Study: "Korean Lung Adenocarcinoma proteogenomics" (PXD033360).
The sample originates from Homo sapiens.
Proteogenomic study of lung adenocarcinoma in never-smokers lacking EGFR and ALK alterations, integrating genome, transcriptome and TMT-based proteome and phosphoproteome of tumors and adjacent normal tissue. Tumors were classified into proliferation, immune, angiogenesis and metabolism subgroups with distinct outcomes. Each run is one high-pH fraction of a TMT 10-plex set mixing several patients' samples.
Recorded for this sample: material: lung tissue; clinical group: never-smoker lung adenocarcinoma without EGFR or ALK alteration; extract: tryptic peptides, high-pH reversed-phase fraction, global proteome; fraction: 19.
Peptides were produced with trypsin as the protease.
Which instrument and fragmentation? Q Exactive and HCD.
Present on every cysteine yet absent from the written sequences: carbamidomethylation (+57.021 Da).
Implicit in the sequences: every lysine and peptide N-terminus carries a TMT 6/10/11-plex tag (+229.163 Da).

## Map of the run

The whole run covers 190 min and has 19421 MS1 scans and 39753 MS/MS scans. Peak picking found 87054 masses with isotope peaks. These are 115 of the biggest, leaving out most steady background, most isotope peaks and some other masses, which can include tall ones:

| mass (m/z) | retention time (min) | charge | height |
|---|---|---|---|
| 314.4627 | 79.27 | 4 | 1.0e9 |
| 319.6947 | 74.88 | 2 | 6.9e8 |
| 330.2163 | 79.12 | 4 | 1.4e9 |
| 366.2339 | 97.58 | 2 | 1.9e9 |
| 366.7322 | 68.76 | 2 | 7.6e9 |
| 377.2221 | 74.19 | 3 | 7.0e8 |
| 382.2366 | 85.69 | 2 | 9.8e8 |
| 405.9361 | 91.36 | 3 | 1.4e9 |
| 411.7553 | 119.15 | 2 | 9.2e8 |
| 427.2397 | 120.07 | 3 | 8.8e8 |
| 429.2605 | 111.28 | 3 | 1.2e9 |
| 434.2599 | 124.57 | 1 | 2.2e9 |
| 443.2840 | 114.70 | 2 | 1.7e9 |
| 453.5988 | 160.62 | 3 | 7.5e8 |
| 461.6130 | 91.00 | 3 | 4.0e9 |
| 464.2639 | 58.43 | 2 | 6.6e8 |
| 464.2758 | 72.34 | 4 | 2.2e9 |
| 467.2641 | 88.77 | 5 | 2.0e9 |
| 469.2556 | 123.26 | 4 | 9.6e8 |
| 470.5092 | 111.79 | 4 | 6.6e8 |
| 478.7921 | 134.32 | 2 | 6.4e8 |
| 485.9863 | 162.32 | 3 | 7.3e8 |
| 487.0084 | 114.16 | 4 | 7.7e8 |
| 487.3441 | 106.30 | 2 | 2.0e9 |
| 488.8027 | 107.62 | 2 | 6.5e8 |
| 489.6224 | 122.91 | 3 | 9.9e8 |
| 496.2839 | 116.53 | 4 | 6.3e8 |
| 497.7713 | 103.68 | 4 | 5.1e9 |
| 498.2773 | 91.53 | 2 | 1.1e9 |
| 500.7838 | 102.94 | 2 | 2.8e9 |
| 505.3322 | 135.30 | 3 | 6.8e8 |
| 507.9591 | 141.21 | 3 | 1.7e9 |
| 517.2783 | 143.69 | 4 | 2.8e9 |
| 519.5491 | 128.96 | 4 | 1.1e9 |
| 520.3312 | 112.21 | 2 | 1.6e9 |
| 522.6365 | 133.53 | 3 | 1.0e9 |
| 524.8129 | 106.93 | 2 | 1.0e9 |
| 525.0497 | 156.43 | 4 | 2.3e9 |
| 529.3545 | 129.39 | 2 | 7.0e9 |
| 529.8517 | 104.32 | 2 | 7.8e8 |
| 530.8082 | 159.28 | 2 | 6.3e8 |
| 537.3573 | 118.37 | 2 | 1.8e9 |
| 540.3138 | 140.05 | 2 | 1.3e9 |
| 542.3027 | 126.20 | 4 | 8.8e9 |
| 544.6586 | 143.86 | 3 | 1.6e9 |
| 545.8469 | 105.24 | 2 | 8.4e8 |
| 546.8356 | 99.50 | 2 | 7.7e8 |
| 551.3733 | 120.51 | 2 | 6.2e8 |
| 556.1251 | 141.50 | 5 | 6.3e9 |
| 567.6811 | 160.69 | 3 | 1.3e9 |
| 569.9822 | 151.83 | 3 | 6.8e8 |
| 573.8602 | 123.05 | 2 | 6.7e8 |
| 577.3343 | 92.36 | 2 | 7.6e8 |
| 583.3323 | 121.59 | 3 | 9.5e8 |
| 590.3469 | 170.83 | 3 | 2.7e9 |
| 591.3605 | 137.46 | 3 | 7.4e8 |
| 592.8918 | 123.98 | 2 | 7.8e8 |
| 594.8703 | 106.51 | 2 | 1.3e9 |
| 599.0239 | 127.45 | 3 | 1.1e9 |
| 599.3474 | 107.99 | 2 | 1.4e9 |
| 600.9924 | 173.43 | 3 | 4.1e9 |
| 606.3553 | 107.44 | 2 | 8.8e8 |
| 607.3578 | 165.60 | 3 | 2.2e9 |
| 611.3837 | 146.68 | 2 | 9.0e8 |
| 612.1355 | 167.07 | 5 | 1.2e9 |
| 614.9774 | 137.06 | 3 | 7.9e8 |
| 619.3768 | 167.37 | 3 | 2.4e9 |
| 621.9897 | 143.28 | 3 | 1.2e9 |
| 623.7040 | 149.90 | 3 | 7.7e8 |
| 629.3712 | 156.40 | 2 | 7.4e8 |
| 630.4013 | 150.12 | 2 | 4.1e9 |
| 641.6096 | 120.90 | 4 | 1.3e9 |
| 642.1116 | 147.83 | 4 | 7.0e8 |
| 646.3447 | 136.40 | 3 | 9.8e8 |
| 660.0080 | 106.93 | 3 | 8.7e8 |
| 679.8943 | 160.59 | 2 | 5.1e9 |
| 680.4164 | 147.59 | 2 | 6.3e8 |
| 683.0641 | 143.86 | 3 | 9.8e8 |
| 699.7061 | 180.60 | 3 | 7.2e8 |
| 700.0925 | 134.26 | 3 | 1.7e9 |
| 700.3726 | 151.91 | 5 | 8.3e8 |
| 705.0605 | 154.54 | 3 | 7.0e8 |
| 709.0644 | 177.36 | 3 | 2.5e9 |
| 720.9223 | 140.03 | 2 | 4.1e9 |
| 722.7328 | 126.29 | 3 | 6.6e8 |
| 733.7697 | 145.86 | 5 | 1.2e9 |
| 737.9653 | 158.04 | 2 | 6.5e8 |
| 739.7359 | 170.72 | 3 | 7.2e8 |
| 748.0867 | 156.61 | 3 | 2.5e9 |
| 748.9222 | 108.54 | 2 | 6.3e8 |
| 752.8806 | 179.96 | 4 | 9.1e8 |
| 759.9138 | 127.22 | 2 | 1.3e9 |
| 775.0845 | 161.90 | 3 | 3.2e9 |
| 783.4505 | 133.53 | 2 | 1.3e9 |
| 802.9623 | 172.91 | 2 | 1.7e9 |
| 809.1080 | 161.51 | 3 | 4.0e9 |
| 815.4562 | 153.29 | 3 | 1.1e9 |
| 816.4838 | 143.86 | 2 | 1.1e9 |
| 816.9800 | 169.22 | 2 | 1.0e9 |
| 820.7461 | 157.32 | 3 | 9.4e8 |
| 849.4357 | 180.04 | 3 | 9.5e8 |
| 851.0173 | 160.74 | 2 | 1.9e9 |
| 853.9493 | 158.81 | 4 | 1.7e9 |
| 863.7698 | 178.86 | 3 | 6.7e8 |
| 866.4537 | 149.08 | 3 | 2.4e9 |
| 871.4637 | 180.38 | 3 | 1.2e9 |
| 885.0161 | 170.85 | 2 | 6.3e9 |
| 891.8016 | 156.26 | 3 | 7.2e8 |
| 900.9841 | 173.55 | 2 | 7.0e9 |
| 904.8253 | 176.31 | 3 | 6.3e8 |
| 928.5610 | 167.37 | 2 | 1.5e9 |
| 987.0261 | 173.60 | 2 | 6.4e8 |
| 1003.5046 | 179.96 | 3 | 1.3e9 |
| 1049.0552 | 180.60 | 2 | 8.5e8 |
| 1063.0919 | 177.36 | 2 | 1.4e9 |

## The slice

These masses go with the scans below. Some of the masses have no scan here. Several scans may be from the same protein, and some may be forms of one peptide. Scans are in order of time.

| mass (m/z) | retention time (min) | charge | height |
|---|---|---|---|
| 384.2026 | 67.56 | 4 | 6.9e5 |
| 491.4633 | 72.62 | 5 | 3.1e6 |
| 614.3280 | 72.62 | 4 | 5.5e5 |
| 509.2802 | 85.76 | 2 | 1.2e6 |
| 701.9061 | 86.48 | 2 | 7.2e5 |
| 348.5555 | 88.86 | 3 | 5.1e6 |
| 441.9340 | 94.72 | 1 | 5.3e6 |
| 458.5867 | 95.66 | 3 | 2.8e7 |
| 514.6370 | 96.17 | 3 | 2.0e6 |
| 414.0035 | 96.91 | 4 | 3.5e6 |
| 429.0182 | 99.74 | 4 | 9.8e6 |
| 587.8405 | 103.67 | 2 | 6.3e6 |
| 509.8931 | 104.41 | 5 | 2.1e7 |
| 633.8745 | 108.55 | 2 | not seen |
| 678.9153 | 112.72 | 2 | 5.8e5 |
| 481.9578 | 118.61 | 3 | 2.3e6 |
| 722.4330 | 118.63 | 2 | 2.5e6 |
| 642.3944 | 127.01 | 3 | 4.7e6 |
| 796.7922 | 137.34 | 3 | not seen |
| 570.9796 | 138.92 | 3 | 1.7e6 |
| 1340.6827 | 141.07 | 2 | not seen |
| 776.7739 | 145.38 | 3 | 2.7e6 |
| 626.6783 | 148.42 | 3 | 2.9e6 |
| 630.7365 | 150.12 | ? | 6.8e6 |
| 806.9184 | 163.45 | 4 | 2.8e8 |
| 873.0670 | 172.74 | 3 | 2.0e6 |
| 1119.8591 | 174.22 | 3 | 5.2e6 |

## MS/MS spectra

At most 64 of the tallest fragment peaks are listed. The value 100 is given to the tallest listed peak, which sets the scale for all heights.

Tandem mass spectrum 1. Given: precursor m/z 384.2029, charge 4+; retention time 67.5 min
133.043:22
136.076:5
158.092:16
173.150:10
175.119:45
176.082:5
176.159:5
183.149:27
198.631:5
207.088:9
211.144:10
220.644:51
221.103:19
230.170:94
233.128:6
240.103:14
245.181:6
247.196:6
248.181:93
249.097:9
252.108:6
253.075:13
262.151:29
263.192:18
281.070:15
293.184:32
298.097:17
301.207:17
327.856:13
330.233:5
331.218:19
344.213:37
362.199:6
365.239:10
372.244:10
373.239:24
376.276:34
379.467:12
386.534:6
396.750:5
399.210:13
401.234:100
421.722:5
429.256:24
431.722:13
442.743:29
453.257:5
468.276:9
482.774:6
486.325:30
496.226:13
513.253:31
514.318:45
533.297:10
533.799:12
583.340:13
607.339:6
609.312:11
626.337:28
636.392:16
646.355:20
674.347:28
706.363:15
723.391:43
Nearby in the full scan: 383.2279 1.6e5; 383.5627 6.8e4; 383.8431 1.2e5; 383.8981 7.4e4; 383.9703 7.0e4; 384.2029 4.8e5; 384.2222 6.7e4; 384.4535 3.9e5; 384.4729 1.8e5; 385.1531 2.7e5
Fragment annotation:
m/z 175.12: y1 +R
m/z 262.15: y2 +S
m/z 399.21: y3 +H
m/z 513.25: y4 +N
m/z 626.34: y5 +L
m/z 723.39: y6 +P
m/z 362.20: y6 2+
m/z 344.21: b1 +N
m/z 401.23: b2 +G
m/z 514.32: b3 +L
m/z 674.35: b4 +C
m/z 158.09: y1-NH3
m/z 496.23: y4-NH3
m/z 609.31: y5-NH3
m/z 706.36: y6-NH3
m/z 421.72: y7-H2O 2+
m/z 373.24: a2
m/z 486.33: a3
m/z 646.36: a4
m/z 133.04: imm(C(cam))
m/z 230.17: intact tag
Assignment: NGLCHPLNHSR [0.99]
From: Ankyrin repeat and LEM domain-containing protein 2 (ANKLE2, Q86XL3)

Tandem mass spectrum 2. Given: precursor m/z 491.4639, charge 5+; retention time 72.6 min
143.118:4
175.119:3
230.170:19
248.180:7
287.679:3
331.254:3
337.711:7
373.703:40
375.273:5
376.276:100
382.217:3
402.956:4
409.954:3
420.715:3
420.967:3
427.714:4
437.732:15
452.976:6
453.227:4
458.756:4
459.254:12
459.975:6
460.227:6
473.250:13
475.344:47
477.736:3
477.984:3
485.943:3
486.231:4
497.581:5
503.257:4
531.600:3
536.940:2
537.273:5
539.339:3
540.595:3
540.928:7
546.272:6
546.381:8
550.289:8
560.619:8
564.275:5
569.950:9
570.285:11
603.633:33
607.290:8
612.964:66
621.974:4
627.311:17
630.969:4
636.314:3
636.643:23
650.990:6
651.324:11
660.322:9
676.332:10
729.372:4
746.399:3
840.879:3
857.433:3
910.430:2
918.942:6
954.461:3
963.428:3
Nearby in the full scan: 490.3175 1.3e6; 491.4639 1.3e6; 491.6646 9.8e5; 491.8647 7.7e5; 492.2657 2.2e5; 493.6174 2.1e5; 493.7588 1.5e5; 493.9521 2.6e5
Fragment annotation:
m/z 376.28: y1 +K
m/z 475.34: y2 +V
m/z 546.38: y3 +A
m/z 287.68: b3 2+ +STR
m/z 746.40: b5 +GD
m/z 373.70: b5 2+
m/z 437.73: b6 2+ +Q
m/z 473.25: b7 2+ +A
m/z 550.29: b9 2+ +PG
m/z 676.33: b11 2+ +HD
m/z 503.26: b12 3+ +R
m/z 546.27: b13 3+ +E
m/z 569.95: b14 3+ +A
m/z 918.94: b15 2+ +E
m/z 612.96: b15 3+
m/z 954.46: b16 2+ +A
m/z 636.64: b16 3+
m/z 660.32: b17 3+ +A
m/z 729.37: b5-NH3
m/z 857.43: b6-NH3
m/z 910.43: b15-NH3 2+
m/z 486.23: REAE internal
m/z 230.17: intact tag
m/z 570.29: b14 3+ M+1
Assignment: STRGDQAPGHDREAEAAVK [0.99]
From: Synaptotagmin-like protein 1 (SYTL1, Q8IYJ3)

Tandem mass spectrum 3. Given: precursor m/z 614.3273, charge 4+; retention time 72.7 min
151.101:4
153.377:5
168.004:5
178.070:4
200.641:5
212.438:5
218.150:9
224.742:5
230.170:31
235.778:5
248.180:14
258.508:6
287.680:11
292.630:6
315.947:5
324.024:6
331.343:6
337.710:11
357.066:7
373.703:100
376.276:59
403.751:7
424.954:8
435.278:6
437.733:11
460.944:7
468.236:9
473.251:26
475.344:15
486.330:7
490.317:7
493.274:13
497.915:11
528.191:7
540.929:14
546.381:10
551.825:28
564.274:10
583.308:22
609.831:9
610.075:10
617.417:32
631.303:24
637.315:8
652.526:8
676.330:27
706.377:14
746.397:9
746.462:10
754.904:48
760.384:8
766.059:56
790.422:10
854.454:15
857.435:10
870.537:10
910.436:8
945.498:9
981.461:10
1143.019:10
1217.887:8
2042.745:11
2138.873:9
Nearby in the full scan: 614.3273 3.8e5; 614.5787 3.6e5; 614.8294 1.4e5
Fragment annotation:
m/z 376.28: y1 +K
m/z 475.34: y2 +V
m/z 546.38: y3 +A
m/z 617.42: y4 +A
m/z 746.46: y5 +E
m/z 551.83: y8 2+ +REA
m/z 706.38: y11 2+ +GHD
m/z 754.90: y12 2+ +P
m/z 790.42: y13 2+ +A
m/z 854.45: y14 2+ +Q
m/z 287.68: b3 2+ +STR
m/z 746.40: b5 +GD
m/z 373.70: b5 2+
m/z 437.73: b6 2+ +Q
m/z 945.50: b7 +A
m/z 473.25: b7 2+
m/z 676.33: b11 2+
m/z 857.44: b6-NH3
m/z 910.44: b15-NH3 2+
m/z 981.46: b17-NH3 2+
m/z 230.17: intact tag
Assignment: STRGDQAPGHDREAEAAVK via the M+1 peak [0.99]
From: Synaptotagmin-like protein 1 (SYTL1, Q8IYJ3)

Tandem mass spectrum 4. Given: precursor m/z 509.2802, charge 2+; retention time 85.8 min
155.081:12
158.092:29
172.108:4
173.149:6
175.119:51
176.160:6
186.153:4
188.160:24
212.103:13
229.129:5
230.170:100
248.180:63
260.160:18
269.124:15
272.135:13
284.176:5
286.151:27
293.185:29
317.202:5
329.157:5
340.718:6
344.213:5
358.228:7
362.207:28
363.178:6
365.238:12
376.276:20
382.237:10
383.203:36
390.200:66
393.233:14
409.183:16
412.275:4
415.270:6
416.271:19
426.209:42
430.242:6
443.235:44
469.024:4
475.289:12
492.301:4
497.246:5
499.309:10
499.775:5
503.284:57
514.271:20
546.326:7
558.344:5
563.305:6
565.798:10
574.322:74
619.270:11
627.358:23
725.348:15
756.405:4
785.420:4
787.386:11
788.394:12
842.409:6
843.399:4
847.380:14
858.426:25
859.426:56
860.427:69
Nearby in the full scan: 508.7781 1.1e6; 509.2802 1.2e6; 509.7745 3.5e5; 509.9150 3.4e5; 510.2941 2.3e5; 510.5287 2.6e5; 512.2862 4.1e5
Fragment annotation:
m/z 175.12: y1 +R
m/z 443.24: y5
m/z 514.27: y6 +A
m/z 627.36: y7 +L
m/z 390.20: b1 +C
m/z 503.28: b2 +L
m/z 574.32: b3 +A
m/z 785.42: b6 +PGG
m/z 158.09: y1-NH3
m/z 272.14: y3-NH3
m/z 329.16: y4-NH3
m/z 426.21: y5-NH3
m/z 497.25: y6-NH3
m/z 362.21: a1
m/z 475.29: a2
m/z 546.33: a3
m/z 499.78: prec-H2O 2+
m/z 212.10: PGG internal
m/z 269.12: PGGG internal
m/z 230.17: intact tag
Assignment: CLAPGGGR via the M+1 peak [0.98]
From: Rho guanine nucleotide exchange factor 40 (ARHGEF40, Q8TER5)

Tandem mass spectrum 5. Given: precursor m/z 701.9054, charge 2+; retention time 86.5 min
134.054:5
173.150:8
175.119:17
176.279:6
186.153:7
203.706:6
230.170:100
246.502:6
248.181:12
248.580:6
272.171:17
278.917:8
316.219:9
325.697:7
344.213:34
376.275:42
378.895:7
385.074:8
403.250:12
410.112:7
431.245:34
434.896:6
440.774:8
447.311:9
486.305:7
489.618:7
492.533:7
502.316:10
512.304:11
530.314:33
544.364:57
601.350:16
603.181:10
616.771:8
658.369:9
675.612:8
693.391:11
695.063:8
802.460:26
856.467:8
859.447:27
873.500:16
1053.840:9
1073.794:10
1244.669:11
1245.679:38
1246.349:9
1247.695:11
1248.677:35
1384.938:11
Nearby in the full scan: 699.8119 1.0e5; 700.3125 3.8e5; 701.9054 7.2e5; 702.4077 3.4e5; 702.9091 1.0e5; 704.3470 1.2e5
Fragment annotation:
m/z 376.28: y1 +K
m/z 447.31: y2 +A
m/z 544.36: y3 +P
m/z 802.46: y6 +GSN
m/z 873.50: y7 +A
m/z 344.21: b1 +N
m/z 431.25: b2 +S
m/z 530.31: b3 +V
m/z 601.35: b4 +A
m/z 658.37: b5 +G
m/z 859.45: b7 +SN
m/z 856.47: y7-NH3
m/z 512.30: b3-H2O
m/z 316.22: a1
m/z 403.25: a2
m/z 502.32: a3
m/z 693.39: prec-NH3 2+
m/z 230.17: intact tag
Assignment: NSVAGSNPAK [0.99]
From: Ankyrin repeat and LEM domain-containing protein 2 (ANKLE2, Q86XL3)

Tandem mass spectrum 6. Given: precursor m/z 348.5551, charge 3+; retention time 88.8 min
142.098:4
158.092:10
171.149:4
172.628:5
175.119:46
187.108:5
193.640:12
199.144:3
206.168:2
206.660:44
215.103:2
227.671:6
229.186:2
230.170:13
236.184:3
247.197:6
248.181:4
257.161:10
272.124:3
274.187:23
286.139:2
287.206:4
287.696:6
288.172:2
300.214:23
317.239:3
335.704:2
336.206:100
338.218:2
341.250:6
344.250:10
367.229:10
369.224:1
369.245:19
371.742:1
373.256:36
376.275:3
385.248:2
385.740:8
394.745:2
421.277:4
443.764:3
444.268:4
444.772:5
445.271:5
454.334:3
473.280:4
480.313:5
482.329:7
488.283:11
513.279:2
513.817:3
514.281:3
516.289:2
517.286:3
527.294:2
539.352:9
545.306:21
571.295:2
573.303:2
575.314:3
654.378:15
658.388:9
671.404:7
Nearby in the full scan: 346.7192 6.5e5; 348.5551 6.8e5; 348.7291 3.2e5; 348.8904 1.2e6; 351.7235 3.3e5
Fragment annotation:
m/z 175.12: y1 +R
m/z 274.19: y2 +V
m/z 373.26: y3 +V
m/z 488.28: y4 +D
m/z 545.31: y5 +G
m/z 658.39: y6 +I
m/z 193.64: b1 2+ +R
m/z 671.40: b4 +IGD
m/z 336.21: b4 2+
m/z 385.74: b5 2+ +V
m/z 158.09: y1-NH3
m/z 257.16: y2-NH3
m/z 527.29: y5-H2O
m/z 482.33: b2-NH3
m/z 539.35: b3-NH3
m/z 654.38: b4-NH3
m/z 171.15: VV-CO internal
m/z 187.11: DV-CO internal
m/z 199.14: VV internal
m/z 215.10: DV internal
m/z 272.12: GDV internal
m/z 286.14: IGD internal
m/z 230.17: intact tag
Assignment: RIGDVVR [0.50] / RLGDVVR [0.50]
From: GH3 domain-containing protein (GHDC, Q8N2G8) (or a close relative)

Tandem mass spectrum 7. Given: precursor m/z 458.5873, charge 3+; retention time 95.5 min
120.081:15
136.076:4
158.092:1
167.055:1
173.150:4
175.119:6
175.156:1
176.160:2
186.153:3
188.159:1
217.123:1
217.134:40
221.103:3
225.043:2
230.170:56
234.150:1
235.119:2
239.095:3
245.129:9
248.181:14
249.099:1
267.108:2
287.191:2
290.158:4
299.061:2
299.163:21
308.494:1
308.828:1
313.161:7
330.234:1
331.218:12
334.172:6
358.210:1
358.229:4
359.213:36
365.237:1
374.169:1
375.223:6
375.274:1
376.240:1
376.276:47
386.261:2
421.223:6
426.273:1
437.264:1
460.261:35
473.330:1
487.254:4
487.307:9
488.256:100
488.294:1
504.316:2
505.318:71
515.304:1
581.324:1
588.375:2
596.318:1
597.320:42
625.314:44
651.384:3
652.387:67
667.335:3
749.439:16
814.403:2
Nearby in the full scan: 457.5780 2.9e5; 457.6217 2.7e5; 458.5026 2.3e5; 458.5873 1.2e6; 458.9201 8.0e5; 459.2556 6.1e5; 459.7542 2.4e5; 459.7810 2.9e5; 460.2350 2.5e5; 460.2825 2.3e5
Fragment annotation:
m/z 376.28: y1 +K
m/z 505.32: y2 +E
m/z 652.39: y3 +F
m/z 749.44: y4 +P
m/z 375.22: y4 2+
m/z 359.21: b1 +E
m/z 488.26: b2 +E
m/z 625.31: b3 +H
m/z 313.16: b3 2+
m/z 487.31: y2-H2O
m/z 488.29: y2-NH3
m/z 331.22: a1
m/z 460.26: a2
m/z 597.32: a3
m/z 217.13: PF-CO internal
m/z 235.12: HP internal
m/z 245.13: PF internal
m/z 249.10: EH-H2O internal
m/z 267.11: EH internal
m/z 374.17: PFE internal
m/z 120.08: imm(F)
m/z 230.17: intact tag
Assignment: EEHPFEK [0.99]
From: Gamma-aminobutyric acid receptor-associated protein (GABARAP, O95166)

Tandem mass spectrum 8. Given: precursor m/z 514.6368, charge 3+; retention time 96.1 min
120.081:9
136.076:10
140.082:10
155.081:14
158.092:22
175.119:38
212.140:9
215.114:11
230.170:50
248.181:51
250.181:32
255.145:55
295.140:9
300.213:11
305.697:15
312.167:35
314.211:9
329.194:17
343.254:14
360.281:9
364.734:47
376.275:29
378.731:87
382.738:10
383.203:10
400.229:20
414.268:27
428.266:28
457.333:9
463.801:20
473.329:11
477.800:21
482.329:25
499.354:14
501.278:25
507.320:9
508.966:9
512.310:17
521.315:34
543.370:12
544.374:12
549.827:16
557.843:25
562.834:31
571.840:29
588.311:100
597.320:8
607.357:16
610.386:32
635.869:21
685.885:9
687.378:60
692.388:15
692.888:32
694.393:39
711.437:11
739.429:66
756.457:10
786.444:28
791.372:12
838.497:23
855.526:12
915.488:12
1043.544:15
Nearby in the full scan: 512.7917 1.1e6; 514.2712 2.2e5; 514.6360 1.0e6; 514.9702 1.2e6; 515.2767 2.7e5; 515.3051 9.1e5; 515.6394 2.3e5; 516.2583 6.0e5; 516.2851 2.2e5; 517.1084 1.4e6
Fragment annotation:
m/z 175.12: y1 +R
m/z 329.19: y3 +GP
m/z 400.23: y4 +A
m/z 501.28: y5 +T
m/z 588.31: y6 +S
m/z 687.38: y7 +V
m/z 786.44: y8 +V
m/z 915.49: y9 +E
m/z 1043.54: y10 +Q
m/z 343.25: b1 +L
m/z 499.35: b2 +R
m/z 250.18: b2 2+
m/z 314.21: b3 2+ +Q
m/z 756.46: b4 +E
m/z 378.73: b4 2+
m/z 855.53: b5 +V
m/z 428.27: b5 2+
m/z 477.80: b6 2+ +V
m/z 521.32: b7 2+ +S
m/z 571.84: b8 2+ +T
m/z 607.36: b9 2+ +A
m/z 635.87: b10 2+ +G
m/z 158.09: y1-NH3
m/z 255.15: y2-NH3
m/z 312.17: y3-NH3
m/z 383.20: y4-NH3
m/z 482.33: b2-NH3
m/z 610.39: b3-NH3
m/z 305.70: b3-NH3 2+
m/z 739.43: b4-NH3
m/z 838.50: b5-NH3
m/z 512.31: b7-H2O 2+
m/z 562.83: b8-H2O 2+
m/z 508.97: prec-NH3 3+
m/z 155.08: GP internal
m/z 230.17: intact tag
Assignment: LRQEVVSTAGPR [0.99]
From: Inactive rhomboid protein 1 (RHBDF1, Q96CC6)

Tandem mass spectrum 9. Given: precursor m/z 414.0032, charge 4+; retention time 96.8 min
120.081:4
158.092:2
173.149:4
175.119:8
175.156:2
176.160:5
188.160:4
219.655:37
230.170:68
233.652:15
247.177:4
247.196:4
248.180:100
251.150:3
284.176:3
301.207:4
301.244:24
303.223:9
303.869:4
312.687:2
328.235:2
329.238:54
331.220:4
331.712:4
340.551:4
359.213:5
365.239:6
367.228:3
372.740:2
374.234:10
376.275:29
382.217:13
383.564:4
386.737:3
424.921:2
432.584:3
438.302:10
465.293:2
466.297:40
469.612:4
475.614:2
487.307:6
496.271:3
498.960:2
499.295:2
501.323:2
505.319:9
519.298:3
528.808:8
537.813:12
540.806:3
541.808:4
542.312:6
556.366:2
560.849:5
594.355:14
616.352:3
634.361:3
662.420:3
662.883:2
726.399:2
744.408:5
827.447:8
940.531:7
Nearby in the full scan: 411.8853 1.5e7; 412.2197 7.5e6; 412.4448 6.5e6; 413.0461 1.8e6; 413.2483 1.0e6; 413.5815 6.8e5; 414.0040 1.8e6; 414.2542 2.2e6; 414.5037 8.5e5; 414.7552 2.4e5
Fragment annotation:
m/z 175.12: y1 +R
m/z 331.71: y5 2+
m/z 367.23: y6 2+ +A
m/z 537.81: y10 2+
m/z 594.36: y11 2+ +L
m/z 662.88: y12 2+ +H
m/z 329.24: b1 +V
m/z 466.30: b2 +H
m/z 233.65: b2 2+
m/z 158.09: y1-NH3
m/z 301.24: a1
m/z 438.30: a2
m/z 120.08: imm(F)
m/z 230.17: intact tag
Assignment: VHLVGQGAFRALR [0.80]
From: GH3 domain-containing protein (GHDC, Q8N2G8), if the peptide is right

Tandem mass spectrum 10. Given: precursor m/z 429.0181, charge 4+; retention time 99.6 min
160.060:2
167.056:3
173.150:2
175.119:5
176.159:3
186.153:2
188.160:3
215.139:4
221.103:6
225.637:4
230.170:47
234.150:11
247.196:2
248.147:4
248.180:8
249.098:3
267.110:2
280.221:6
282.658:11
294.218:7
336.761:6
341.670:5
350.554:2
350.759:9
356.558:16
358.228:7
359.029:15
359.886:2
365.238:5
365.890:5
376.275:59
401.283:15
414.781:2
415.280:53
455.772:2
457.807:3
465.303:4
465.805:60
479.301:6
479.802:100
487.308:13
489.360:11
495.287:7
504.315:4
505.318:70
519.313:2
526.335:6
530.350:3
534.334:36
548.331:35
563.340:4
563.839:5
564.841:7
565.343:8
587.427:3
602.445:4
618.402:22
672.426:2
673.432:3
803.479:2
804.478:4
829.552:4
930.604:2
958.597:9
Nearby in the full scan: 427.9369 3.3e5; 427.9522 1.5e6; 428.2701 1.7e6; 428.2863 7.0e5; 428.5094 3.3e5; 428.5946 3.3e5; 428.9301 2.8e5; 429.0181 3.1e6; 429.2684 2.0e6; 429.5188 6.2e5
Fragment annotation:
m/z 376.28: y1 +K
m/z 505.32: y2 +E
m/z 618.40: y3 +L
m/z 587.43: b1 +K
m/z 294.22: b1 2+
m/z 350.76: b2 2+ +L
m/z 829.55: b3 +E
m/z 415.28: b3 2+
m/z 958.60: b4 +E
m/z 479.80: b4 2+
m/z 548.33: b5 2+ +H
m/z 365.89: b5 3+
m/z 487.31: y2-H2O
m/z 930.60: a4
m/z 249.10: EH-H2O internal
m/z 267.11: EH internal
m/z 230.17: intact tag
Assignment: KLEEHLEK [0.99]
From: Protein Hook homolog 3 (HOOK3, Q86VS8)

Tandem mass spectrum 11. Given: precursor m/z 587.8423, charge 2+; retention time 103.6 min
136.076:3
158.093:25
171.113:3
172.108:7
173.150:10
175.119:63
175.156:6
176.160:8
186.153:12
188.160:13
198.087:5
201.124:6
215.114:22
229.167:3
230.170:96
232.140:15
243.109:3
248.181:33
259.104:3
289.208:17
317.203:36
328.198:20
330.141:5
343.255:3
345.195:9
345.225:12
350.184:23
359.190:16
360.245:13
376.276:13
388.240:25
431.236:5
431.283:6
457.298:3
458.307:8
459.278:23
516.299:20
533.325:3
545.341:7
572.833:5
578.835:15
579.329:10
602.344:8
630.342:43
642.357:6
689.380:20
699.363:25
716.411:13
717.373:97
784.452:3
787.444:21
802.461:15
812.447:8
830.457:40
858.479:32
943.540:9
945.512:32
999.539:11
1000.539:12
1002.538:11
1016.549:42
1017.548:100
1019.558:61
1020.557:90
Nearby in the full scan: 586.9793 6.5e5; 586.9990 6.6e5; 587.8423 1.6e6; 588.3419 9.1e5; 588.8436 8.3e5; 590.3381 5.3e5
Fragment annotation:
m/z 175.12: y1 +R
m/z 232.14: y2 +G
m/z 345.23: y3 +L
m/z 458.31: y4 +I
m/z 545.34: y5 +S
m/z 716.41: y7 +GN
m/z 787.44: y8 +A
m/z 858.48: y9 +A
m/z 317.20: b1 +S
m/z 388.24: b2 +A
m/z 459.28: b3 +A
m/z 516.30: b4 +G
m/z 630.34: b5 +N
m/z 717.37: b6 +S
m/z 830.46: b7 +I
m/z 943.54: b8 +L
m/z 158.09: y1-NH3
m/z 215.11: y2-NH3
m/z 328.20: y3-NH3
m/z 642.36: y6-NH3
m/z 699.36: b6-H2O
m/z 812.45: b7-H2O
m/z 289.21: a1
m/z 360.25: a2
m/z 431.28: a3
m/z 602.34: a5
m/z 689.38: a6
m/z 802.46: a7
m/z 578.84: prec-H2O 2+
m/z 579.33: prec-NH3 2+
m/z 171.11: LG internal
m/z 201.12: SI internal
m/z 243.11: AGN internal
m/z 259.10: GNS internal
m/z 330.14: AGNS internal
m/z 230.17: intact tag
Assignment: SAAGNSILGR [0.99]
From: GTPase IMAP family member 8 (GIMAP8, Q8ND71)

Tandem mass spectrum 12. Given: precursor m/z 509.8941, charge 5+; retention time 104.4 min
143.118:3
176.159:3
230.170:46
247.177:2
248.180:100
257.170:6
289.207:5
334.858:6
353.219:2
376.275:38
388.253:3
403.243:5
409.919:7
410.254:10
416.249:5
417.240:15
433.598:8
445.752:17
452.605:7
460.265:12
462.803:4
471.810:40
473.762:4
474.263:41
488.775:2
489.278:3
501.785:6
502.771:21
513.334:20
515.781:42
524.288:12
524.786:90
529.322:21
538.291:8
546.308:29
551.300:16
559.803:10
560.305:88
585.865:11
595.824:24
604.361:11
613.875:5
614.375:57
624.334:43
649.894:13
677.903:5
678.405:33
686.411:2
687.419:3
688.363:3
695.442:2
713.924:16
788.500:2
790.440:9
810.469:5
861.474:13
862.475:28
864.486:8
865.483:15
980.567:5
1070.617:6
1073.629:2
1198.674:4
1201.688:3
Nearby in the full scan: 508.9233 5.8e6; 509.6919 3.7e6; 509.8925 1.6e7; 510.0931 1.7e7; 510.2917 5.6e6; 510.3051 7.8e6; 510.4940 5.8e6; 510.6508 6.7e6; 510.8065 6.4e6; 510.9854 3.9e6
Fragment annotation: no ion series assigned
Assignment: unknown

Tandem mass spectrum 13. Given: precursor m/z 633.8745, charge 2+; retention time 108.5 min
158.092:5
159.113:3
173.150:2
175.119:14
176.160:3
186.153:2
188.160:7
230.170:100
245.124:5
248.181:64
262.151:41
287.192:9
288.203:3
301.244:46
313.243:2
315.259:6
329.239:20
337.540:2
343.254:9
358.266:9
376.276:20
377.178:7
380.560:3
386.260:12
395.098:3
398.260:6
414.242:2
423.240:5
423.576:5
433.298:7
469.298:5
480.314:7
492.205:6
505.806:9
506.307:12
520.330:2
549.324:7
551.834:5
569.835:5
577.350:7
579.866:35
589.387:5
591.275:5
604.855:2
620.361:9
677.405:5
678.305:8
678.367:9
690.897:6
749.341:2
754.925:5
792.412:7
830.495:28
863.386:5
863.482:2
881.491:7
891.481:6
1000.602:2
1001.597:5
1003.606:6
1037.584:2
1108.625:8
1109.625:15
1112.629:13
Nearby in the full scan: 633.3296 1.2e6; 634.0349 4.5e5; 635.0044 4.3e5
Fragment annotation:
m/z 376.28: y1 +K
m/z 589.39: y3 +NV
m/z 881.49: y5 +YE
m/z 287.19: b1 +G
m/z 386.26: b2 +V
m/z 549.32: b3 +Y
m/z 678.37: b4 +E
m/z 792.41: b5 +N
m/z 891.48: b6 +V
m/z 863.48: y5-H2O
m/z 358.27: a2
m/z 230.17: intact tag
Assignment: GVYENVK [0.90]
From: Inactive rhomboid protein 1 (RHBDF1, Q96CC6)

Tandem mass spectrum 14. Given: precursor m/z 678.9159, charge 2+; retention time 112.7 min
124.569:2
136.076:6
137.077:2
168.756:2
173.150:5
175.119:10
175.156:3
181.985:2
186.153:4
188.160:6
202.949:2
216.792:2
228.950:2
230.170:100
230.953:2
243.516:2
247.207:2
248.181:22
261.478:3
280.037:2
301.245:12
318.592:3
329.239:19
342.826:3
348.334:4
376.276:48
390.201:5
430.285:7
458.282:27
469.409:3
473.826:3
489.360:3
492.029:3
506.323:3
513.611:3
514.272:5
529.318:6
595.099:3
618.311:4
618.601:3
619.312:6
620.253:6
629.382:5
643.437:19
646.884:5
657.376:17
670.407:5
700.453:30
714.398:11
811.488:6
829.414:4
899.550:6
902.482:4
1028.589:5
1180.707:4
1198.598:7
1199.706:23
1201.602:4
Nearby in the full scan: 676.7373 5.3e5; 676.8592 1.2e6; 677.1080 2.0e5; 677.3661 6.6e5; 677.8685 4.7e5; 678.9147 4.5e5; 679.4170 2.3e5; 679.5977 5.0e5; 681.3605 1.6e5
Fragment annotation:
m/z 376.28: y1 +K
m/z 489.36: y2 +L
m/z 643.44: y4 +PG
m/z 700.45: y5 +G
m/z 899.55: y7 +AQ
m/z 1028.59: y8 +Q(deam)
m/z 329.24: b1 +V
m/z 458.28: b2 +Q(deam)
m/z 529.32: b3 +A
m/z 657.38: b4 +Q
m/z 714.40: b5 +G
m/z 811.49: y6-NH3
m/z 301.25: a1
m/z 430.29: a2
m/z 629.38: a4
m/z 670.41: prec-NH3 2+
m/z 230.17: intact tag
Assignment: VQ(deam)AQGPGLK [0.99]
From: Filamin-B (FLNB, O75369)

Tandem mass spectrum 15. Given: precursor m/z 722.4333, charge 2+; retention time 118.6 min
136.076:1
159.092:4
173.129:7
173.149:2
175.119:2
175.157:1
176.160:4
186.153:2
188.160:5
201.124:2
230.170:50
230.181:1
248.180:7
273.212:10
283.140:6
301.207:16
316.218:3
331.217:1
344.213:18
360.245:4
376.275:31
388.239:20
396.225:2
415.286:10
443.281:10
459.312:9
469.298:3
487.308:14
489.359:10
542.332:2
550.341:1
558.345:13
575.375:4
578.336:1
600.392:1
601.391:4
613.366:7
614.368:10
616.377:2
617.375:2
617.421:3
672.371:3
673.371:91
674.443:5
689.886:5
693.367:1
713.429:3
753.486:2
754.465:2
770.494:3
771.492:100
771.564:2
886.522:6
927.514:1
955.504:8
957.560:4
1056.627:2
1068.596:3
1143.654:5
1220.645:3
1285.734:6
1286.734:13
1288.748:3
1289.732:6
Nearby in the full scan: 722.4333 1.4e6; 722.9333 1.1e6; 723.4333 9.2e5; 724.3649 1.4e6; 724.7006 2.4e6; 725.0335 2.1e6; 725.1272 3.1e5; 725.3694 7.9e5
Fragment annotation:
m/z 376.28: y1 +K
m/z 489.36: y2 +L
m/z 617.42: y3 +Q
m/z 674.44: y4 +G
m/z 771.49: y5 +P
m/z 886.52: y6 +D
m/z 957.56: y7 +A
m/z 1056.63: y8 +V
m/z 1143.65: y9 +S
m/z 301.21: b1 +A
m/z 388.24: b2 +S
m/z 487.31: b3 +V
m/z 558.35: b4 +A
m/z 673.37: b5 +D
m/z 955.50: b8 +PGQ
m/z 1068.60: b9 +L
m/z 600.39: y3-NH3
m/z 754.47: y5-NH3
m/z 469.30: b3-H2O
m/z 273.21: a1
m/z 360.25: a2
m/z 459.31: a3
m/z 927.51: a8
m/z 713.43: prec-H2O 2+
m/z 283.14: PGQ internal
m/z 396.23: PGQL internal
m/z 230.17: intact tag
Assignment: ASVADPGQLK [0.99]
From: Synaptotagmin-like protein 1 (SYTL1, Q8IYJ3)

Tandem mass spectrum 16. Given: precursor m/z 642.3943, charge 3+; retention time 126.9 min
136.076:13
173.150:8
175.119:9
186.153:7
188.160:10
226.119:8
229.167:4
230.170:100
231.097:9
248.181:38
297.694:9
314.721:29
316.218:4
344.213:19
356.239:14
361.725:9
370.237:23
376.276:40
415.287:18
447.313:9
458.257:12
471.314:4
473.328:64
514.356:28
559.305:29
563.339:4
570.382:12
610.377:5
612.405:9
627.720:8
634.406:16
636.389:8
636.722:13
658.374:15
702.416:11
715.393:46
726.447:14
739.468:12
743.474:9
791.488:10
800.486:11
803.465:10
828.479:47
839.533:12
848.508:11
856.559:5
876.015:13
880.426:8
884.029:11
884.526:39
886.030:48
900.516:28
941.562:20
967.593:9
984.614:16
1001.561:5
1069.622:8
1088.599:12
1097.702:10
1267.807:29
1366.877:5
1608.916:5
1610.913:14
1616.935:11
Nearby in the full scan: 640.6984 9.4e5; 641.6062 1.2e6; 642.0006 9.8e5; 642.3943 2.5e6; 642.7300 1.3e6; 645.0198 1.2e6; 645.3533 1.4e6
Fragment annotation:
m/z 376.28: y1 +K
m/z 473.33: y2 +P
m/z 743.47: y4 +NR
m/z 856.56: y5 +L
m/z 984.61: y6 +Q
m/z 1097.70: y7 +I
m/z 1267.81: y9 +GL
m/z 634.41: y9 2+
m/z 1366.88: y10 +V
m/z 791.49: y12 2+ +NT
m/z 344.21: b1 +N
m/z 458.26: b2 +N
m/z 559.31: b3 +T
m/z 658.37: b4 +V
m/z 715.39: b5 +G
m/z 828.48: b6 +L
m/z 941.56: b7 +I
m/z 1069.62: b8 +Q
m/z 612.41: y3-NH3
m/z 726.45: y4-NH3
m/z 839.53: y5-NH3
m/z 967.59: y6-NH3
m/z 316.22: a1
m/z 800.49: a6
m/z 636.39: prec-H2O 3+
m/z 636.72: prec-NH3 3+
m/z 230.17: intact tag
Assignment: NNTVGLIQLNRPK [0.99]
From: Enoyl-CoA hydratase, mitochondrial (ECHS1, P30084)

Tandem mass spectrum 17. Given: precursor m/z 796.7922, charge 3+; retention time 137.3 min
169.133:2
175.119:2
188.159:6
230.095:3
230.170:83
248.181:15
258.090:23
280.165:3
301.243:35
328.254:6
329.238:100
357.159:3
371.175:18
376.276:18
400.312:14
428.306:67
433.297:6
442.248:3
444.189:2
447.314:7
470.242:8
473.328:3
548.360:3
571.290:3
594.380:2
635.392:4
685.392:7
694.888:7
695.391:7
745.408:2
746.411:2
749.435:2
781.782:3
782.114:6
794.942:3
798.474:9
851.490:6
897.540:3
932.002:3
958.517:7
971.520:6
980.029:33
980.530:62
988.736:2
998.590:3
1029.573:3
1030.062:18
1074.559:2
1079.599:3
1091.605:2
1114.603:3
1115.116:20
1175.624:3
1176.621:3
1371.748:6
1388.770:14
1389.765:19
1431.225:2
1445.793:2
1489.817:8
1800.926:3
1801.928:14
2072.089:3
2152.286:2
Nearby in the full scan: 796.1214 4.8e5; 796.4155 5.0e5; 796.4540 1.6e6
Fragment annotation:
m/z 376.28: y1 +K
m/z 447.31: y2 +A
m/z 548.36: y3 +T
m/z 635.39: y4 +S
m/z 749.44: y5 +N
m/z 1091.61: y8 +GRE
m/z 1388.77: y11 +PVT
m/z 694.89: y11 2+
m/z 1489.82: y12 +T
m/z 745.41: y12 2+
m/z 794.94: y13 2+ +V
m/z 851.49: y14 2+ +L
m/z 980.03: y16 2+ +PC
m/z 1029.57: y17 2+ +V
m/z 329.24: b1 +V
m/z 428.31: b2 +V
m/z 685.39: b4 +PC
m/z 798.47: b5 +L
m/z 897.54: b6 +V
m/z 998.59: b7 +T
m/z 1175.62: y9-NH3
m/z 1371.75: y11-NH3
m/z 971.52: y16-NH3 2+
m/z 301.24: a1
m/z 400.31: a2
m/z 230.10: PC-CO internal
m/z 258.09: PC internal
m/z 357.16: VPC internal
m/z 371.18: PCL internal
m/z 470.24: VPCL internal
m/z 571.29: PCLVT internal
m/z 230.17: intact tag
m/z 695.39: y11 2+ M+1
m/z 980.53: y16 2+ M+1
m/z 1176.62: y9-NH3 M+1
m/z 1389.77: y11 M+1
Assignment: VVPCLVTPVTGRENSTAK via the M+2 peak [0.99]
From: Filamin-B (FLNB, O75369)

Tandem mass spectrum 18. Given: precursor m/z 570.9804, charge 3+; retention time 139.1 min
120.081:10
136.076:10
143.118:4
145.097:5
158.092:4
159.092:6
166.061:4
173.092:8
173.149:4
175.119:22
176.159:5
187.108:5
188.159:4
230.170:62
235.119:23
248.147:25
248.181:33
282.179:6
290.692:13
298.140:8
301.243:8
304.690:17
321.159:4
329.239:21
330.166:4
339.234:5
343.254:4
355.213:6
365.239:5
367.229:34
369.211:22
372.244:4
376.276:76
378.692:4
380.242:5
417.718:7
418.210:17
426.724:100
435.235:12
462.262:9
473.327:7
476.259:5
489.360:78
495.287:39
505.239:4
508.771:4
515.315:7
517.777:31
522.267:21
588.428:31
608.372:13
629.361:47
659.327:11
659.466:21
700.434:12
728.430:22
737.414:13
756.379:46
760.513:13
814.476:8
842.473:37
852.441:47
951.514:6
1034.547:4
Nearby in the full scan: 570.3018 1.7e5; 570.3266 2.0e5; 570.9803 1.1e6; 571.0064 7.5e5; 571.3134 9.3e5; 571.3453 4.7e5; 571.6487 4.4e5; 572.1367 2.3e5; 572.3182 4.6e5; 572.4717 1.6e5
Fragment annotation:
m/z 175.12: y1 +R
m/z 435.24: y3 +PY
m/z 522.27: y4 +S
m/z 659.33: y5 +H
m/z 330.17: y5 2+
m/z 756.38: y6 +P
m/z 378.69: y6 2+
m/z 329.24: b1 +V
m/z 515.32: b2 +W
m/z 629.36: b4 +GG
m/z 728.43: b5 +V
m/z 842.47: b6 +N
m/z 158.09: y1-NH3
m/z 321.16: y2-NH3
m/z 418.21: y3-NH3
m/z 505.24: y4-NH3
m/z 852.44: y7-NH3
m/z 426.72: y7-NH3 2+
m/z 301.24: a1
m/z 700.43: a5
m/z 814.48: a6
m/z 136.08: imm(Y)
m/z 159.09: imm(W)
m/z 230.17: intact tag
Assignment: VWGGVNIPHSPYR [0.99]
From: Filamin-B (FLNB, O75369)

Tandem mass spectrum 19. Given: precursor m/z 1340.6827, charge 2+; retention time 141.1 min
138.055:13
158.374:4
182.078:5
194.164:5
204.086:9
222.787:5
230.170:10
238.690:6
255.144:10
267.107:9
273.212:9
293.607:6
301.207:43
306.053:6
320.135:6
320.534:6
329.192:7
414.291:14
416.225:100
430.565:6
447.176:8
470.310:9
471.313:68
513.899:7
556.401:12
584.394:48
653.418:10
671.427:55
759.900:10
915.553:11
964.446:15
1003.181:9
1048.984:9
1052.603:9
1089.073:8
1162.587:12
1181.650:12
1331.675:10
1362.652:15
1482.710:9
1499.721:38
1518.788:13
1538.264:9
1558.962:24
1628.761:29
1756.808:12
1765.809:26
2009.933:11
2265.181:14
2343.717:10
Fragment annotation:
m/z 329.19: y3 +GPR
m/z 416.23: y4 +S
m/z 964.45: y9
m/z 1162.59: y11 +VV
m/z 1362.65: y13 +AE
m/z 1499.72: y14 +H
m/z 1628.76: y15 +E
m/z 1765.81: y16 +H
m/z 2009.93: y18 +PF
m/z 1048.98: y19 2+ +S
m/z 301.21: b1 +A
m/z 414.29: b2 +L
m/z 471.31: b3 +G
m/z 584.39: b4 +I
m/z 671.43: b5 +S
m/z 915.55: b7 +PF
m/z 1052.60: b8 +H
m/z 1181.65: b9 +E
m/z 1518.79: b12 +HAE
m/z 759.90: b12 2+
m/z 2265.18: b19
m/z 255.14: y2-NH3
m/z 1482.71: y14-NH3
m/z 653.42: b5-H2O
m/z 273.21: a1
m/z 556.40: a4
m/z 1331.68: prec-H2O 2+
m/z 267.11: HE internal
m/z 230.17: intact tag
Assignment: ALGISPFHEHAEVVFTANDSGPR [0.99]
From: Transthyretin (TTR, P02766)

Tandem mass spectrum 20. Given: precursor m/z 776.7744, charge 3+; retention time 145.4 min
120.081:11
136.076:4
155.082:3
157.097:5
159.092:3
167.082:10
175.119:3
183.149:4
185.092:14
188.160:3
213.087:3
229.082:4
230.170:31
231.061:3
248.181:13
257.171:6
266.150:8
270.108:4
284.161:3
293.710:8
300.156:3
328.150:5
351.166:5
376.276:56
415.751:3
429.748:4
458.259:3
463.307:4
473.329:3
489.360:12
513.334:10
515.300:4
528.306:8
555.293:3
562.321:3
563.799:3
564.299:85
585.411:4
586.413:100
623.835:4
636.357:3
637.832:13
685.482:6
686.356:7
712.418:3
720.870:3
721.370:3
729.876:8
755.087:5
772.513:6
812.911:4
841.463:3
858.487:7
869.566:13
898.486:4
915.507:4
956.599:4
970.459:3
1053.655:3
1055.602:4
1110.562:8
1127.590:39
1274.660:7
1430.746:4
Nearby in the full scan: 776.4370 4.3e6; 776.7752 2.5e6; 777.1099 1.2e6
Fragment annotation:
m/z 376.28: y1 +K
m/z 489.36: y2 +L
m/z 586.41: y3 +P
m/z 293.71: y3 2+
m/z 685.48: y4 +V
m/z 772.51: y5 +S
m/z 869.57: y6 +P
m/z 956.60: y7 +S
m/z 1053.66: y8 +P
m/z 858.49: b5
m/z 429.75: b5 2+
m/z 915.51: b6 +G
m/z 458.26: b6 2+
m/z 1127.59: b8 +PD
m/z 564.30: b8 2+
m/z 1274.66: b9 +F
m/z 637.83: b9 2+
m/z 686.36: b10 2+ +P
m/z 729.88: b11 2+ +S
m/z 712.42: b4-NH3
m/z 841.46: b5-NH3
m/z 898.49: b6-NH3
m/z 1110.56: b8-NH3
m/z 555.29: b8-H2O 2+
m/z 720.87: b11-H2O 2+
m/z 812.91: b13-H2O 2+
m/z 155.08: GP internal
m/z 157.10: PS-CO internal
m/z 167.08: PS-H2O internal
m/z 185.09: PS internal
m/z 213.09: PD internal
m/z 266.15: PSV-H2O internal
m/z 270.11: GPD internal
m/z 284.16: PSV internal
m/z 120.08: imm(F)
m/z 230.17: intact tag
m/z 721.37: b11-H2O 2+ M+1
Assignment: LRETEGPDFPSPSVPLK via the M+1 peak [0.99]
From: Synaptotagmin-like protein 1 (SYTL1, Q8IYJ3)

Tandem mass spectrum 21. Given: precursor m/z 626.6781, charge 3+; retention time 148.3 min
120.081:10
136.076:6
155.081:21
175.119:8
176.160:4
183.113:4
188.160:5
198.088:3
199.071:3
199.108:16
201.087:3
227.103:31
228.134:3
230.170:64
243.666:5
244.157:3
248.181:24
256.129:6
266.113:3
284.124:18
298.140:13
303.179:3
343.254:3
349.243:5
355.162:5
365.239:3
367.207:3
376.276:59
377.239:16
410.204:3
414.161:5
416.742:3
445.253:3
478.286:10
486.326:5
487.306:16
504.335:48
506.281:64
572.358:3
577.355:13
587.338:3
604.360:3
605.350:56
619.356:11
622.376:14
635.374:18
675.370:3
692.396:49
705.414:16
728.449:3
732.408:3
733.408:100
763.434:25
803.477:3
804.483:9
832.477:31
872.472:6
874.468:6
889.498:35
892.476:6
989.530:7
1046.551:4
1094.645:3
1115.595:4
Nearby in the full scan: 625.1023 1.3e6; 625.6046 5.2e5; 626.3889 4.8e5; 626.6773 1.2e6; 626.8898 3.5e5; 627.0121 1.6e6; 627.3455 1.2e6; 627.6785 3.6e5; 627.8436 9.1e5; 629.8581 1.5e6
Fragment annotation:
m/z 376.28: y1 +K
m/z 504.34: y2 +Q
m/z 635.37: y3 +M
m/z 692.40: y4 +G
m/z 763.43: y5 +A
m/z 892.48: y6 +E
m/z 989.53: y7 +P
m/z 1046.55: y8 +G
m/z 377.24: b1 +F
m/z 506.28: b2 +E
m/z 605.35: b3 +V
m/z 733.41: b4 +Q
m/z 832.48: b5 +V
m/z 889.50: b6 +G
m/z 1115.60: b8 +PE
m/z 486.33: y2-H2O
m/z 487.31: y2-NH3
m/z 244.16: y2-NH3 2+
m/z 675.37: y4-NH3
m/z 874.47: y6-H2O
m/z 587.34: b3-H2O
m/z 872.47: b6-NH3
m/z 349.24: a1
m/z 478.29: a2
m/z 577.36: a3
m/z 705.41: a4
m/z 804.48: a5
m/z 155.08: GP internal
m/z 199.11: PE-CO internal
m/z 201.09: EA internal
m/z 227.10: PE internal
m/z 228.13: VQ internal
m/z 266.11: GPE-H2O internal
m/z 284.12: GPE internal
m/z 298.14: PEA internal
m/z 355.16: GPEA internal
m/z 120.08: imm(F)
m/z 230.17: intact tag
Assignment: FEVQVGPEAGMQK [0.99]
From: Filamin-B (FLNB, O75369)

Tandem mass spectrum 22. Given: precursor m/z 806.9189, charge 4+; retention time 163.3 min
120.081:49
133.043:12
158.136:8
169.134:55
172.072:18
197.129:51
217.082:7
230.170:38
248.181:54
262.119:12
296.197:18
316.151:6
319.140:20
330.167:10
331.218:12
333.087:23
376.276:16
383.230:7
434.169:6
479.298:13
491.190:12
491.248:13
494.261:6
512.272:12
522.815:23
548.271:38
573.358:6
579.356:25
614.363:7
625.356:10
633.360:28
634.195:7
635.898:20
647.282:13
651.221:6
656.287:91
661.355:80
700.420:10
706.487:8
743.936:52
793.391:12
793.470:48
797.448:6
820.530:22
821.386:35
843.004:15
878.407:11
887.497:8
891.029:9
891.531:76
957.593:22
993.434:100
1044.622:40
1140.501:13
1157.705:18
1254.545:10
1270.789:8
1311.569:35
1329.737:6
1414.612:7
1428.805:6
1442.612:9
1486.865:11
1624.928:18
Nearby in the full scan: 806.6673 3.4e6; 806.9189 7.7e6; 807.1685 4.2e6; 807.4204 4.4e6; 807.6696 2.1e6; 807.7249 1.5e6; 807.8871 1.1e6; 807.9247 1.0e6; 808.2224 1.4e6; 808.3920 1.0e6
Fragment annotation: no ion series assigned
Assignment: no confident match

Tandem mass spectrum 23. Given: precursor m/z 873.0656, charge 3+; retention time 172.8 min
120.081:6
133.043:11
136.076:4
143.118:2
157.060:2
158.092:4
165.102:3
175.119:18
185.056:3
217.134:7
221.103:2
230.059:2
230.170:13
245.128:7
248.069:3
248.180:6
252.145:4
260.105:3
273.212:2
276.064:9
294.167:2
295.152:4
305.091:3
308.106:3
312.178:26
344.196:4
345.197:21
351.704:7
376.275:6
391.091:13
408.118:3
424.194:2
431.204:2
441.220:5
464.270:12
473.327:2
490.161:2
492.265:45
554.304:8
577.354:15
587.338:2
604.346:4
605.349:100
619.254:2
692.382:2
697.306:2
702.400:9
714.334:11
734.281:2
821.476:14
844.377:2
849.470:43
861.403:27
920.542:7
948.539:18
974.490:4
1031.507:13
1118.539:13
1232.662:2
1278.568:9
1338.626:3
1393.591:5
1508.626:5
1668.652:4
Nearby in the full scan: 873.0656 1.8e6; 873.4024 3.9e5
Fragment annotation:
m/z 175.12: y1 +R
m/z 312.18: y2 +H
m/z 441.22: y3 +E
m/z 554.30: y4 +L
m/z 714.33: y5 +C
m/z 861.40: y6 +F
m/z 431.20: y6 2+
m/z 974.49: y7 +I
m/z 1031.51: y8 +G
m/z 1118.54: y9 +S
m/z 1278.57: y10 +C
m/z 1393.59: y11 +D
m/z 697.31: y11 2+
m/z 1508.63: y12 +D
m/z 1668.65: y13 +C
m/z 345.20: b1 +D
m/z 492.27: b2 +F
m/z 605.35: b3 +L
m/z 702.40: b4 +P
m/z 849.47: b5 +F
m/z 948.54: b6 +V
m/z 1338.63: b9 +CDD
m/z 158.09: y1-NH3
m/z 294.17: y2-H2O
m/z 295.15: y2-NH3
m/z 424.19: y3-NH3
m/z 844.38: y6-NH3
m/z 587.34: b3-H2O
m/z 464.27: a2
m/z 577.35: a3
m/z 821.48: a5
m/z 920.54: a6
m/z 217.13: PF-CO internal
m/z 230.06: CS-H2O internal
m/z 245.13: PF internal
m/z 248.07: CS internal
m/z 260.11: VC internal
m/z 276.06: CD internal
m/z 305.09: CSG internal
m/z 308.11: FC internal
m/z 344.20: PFV internal
m/z 391.09: CDD internal
m/z 490.16: VCDD internal
m/z 619.25: PFVCD internal
m/z 734.28: PFVCDD internal
m/z 120.08: imm(F)
m/z 133.04: imm(C(cam))
m/z 230.17: intact tag
Assignment: DFLPFVCDDCSGIFCLEHR via the M+1 peak [0.99]
From: AN1-type zinc finger protein 1 (ZFAND1, Q8TCF1)

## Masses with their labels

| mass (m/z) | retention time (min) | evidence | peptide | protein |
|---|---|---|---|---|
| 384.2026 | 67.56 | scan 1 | NGLCHPLNHSR | ANKLE2 |
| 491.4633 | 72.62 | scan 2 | STRGDQAPGHDREAEAAVK | SYTL1 |
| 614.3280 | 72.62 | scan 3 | STRGDQAPGHDREAEAAVK via the M+1 peak | SYTL1 |
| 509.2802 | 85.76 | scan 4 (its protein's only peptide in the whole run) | CLAPGGGR via the M+1 peak | ARHGEF40 (rests on one peptide) |
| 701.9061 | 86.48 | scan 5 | NSVAGSNPAK | ANKLE2 |
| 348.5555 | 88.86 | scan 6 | RIGDVVR (I or L uncertain) | GHDC (or a close relative) |
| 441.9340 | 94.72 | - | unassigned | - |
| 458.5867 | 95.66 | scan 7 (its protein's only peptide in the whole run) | EEHPFEK | GABARAP (rests on one peptide) |
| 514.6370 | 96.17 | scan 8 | LRQEVVSTAGPR | RHBDF1 |
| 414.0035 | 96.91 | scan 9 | VHLVGQGAFRALR (uncertain) | GHDC, if the peptide is right |
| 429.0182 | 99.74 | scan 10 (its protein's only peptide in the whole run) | KLEEHLEK | HOOK3 (rests on one peptide) |
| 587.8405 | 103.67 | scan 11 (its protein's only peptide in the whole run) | SAAGNSILGR | GIMAP8 (rests on one peptide) |
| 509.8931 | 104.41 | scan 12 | unassigned | - |
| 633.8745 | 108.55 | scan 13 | GVYENVK | RHBDF1 |
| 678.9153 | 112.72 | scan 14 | VQ(deam)AQGPGLK | FLNB |
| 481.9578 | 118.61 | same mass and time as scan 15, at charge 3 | ASVADPGQLK | SYTL1 |
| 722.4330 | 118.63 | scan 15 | ASVADPGQLK | SYTL1 |
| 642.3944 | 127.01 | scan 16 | NNTVGLIQLNRPK | ECHS1 |
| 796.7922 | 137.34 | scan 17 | VVPCLVTPVTGRENSTAK via the M+2 peak | FLNB |
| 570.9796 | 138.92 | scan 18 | VWGGVNIPHSPYR | FLNB |
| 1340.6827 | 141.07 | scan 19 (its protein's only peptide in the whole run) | ALGISPFHEHAEVVFTANDSGPR | TTR (rests on one peptide) |
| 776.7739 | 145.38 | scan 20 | LRETEGPDFPSPSVPLK via the M+1 peak | SYTL1 |
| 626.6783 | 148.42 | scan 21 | FEVQVGPEAGMQK | FLNB |
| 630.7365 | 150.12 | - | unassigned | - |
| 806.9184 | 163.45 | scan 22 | unassigned | - |
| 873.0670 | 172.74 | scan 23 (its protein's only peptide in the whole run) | DFLPFVCDDCSGIFCLEHR via the M+1 peak | ZFAND1 (rests on one peptide) |
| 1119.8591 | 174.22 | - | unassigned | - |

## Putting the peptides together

- Scans 1 and 5: 2 peptides of Ankyrin repeat and LEM domain-containing protein 2 (ANKLE2, Q86XL3). These scans cover residues 699-709 and 900-909 of its 938 residues.
- Scans 2, 3, 15 and 20: 3 peptides of Synaptotagmin-like protein 1 (SYTL1, Q8IYJ3). These scans cover residues 68-77, 111-129 and 149-165 of its 562 residues.
- Scans 8 and 13: 2 peptides of Inactive rhomboid protein 1 (RHBDF1, Q96CC6). These scans cover residues 340-351 and 446-452 of its 855 residues.
- Scans 14, 17, 18 and 21: 4 peptides of Filamin-B (FLNB, O75369). These scans cover residues 539-551, 721-733, 988-1005 and 1331-1339 of its 2602 residues.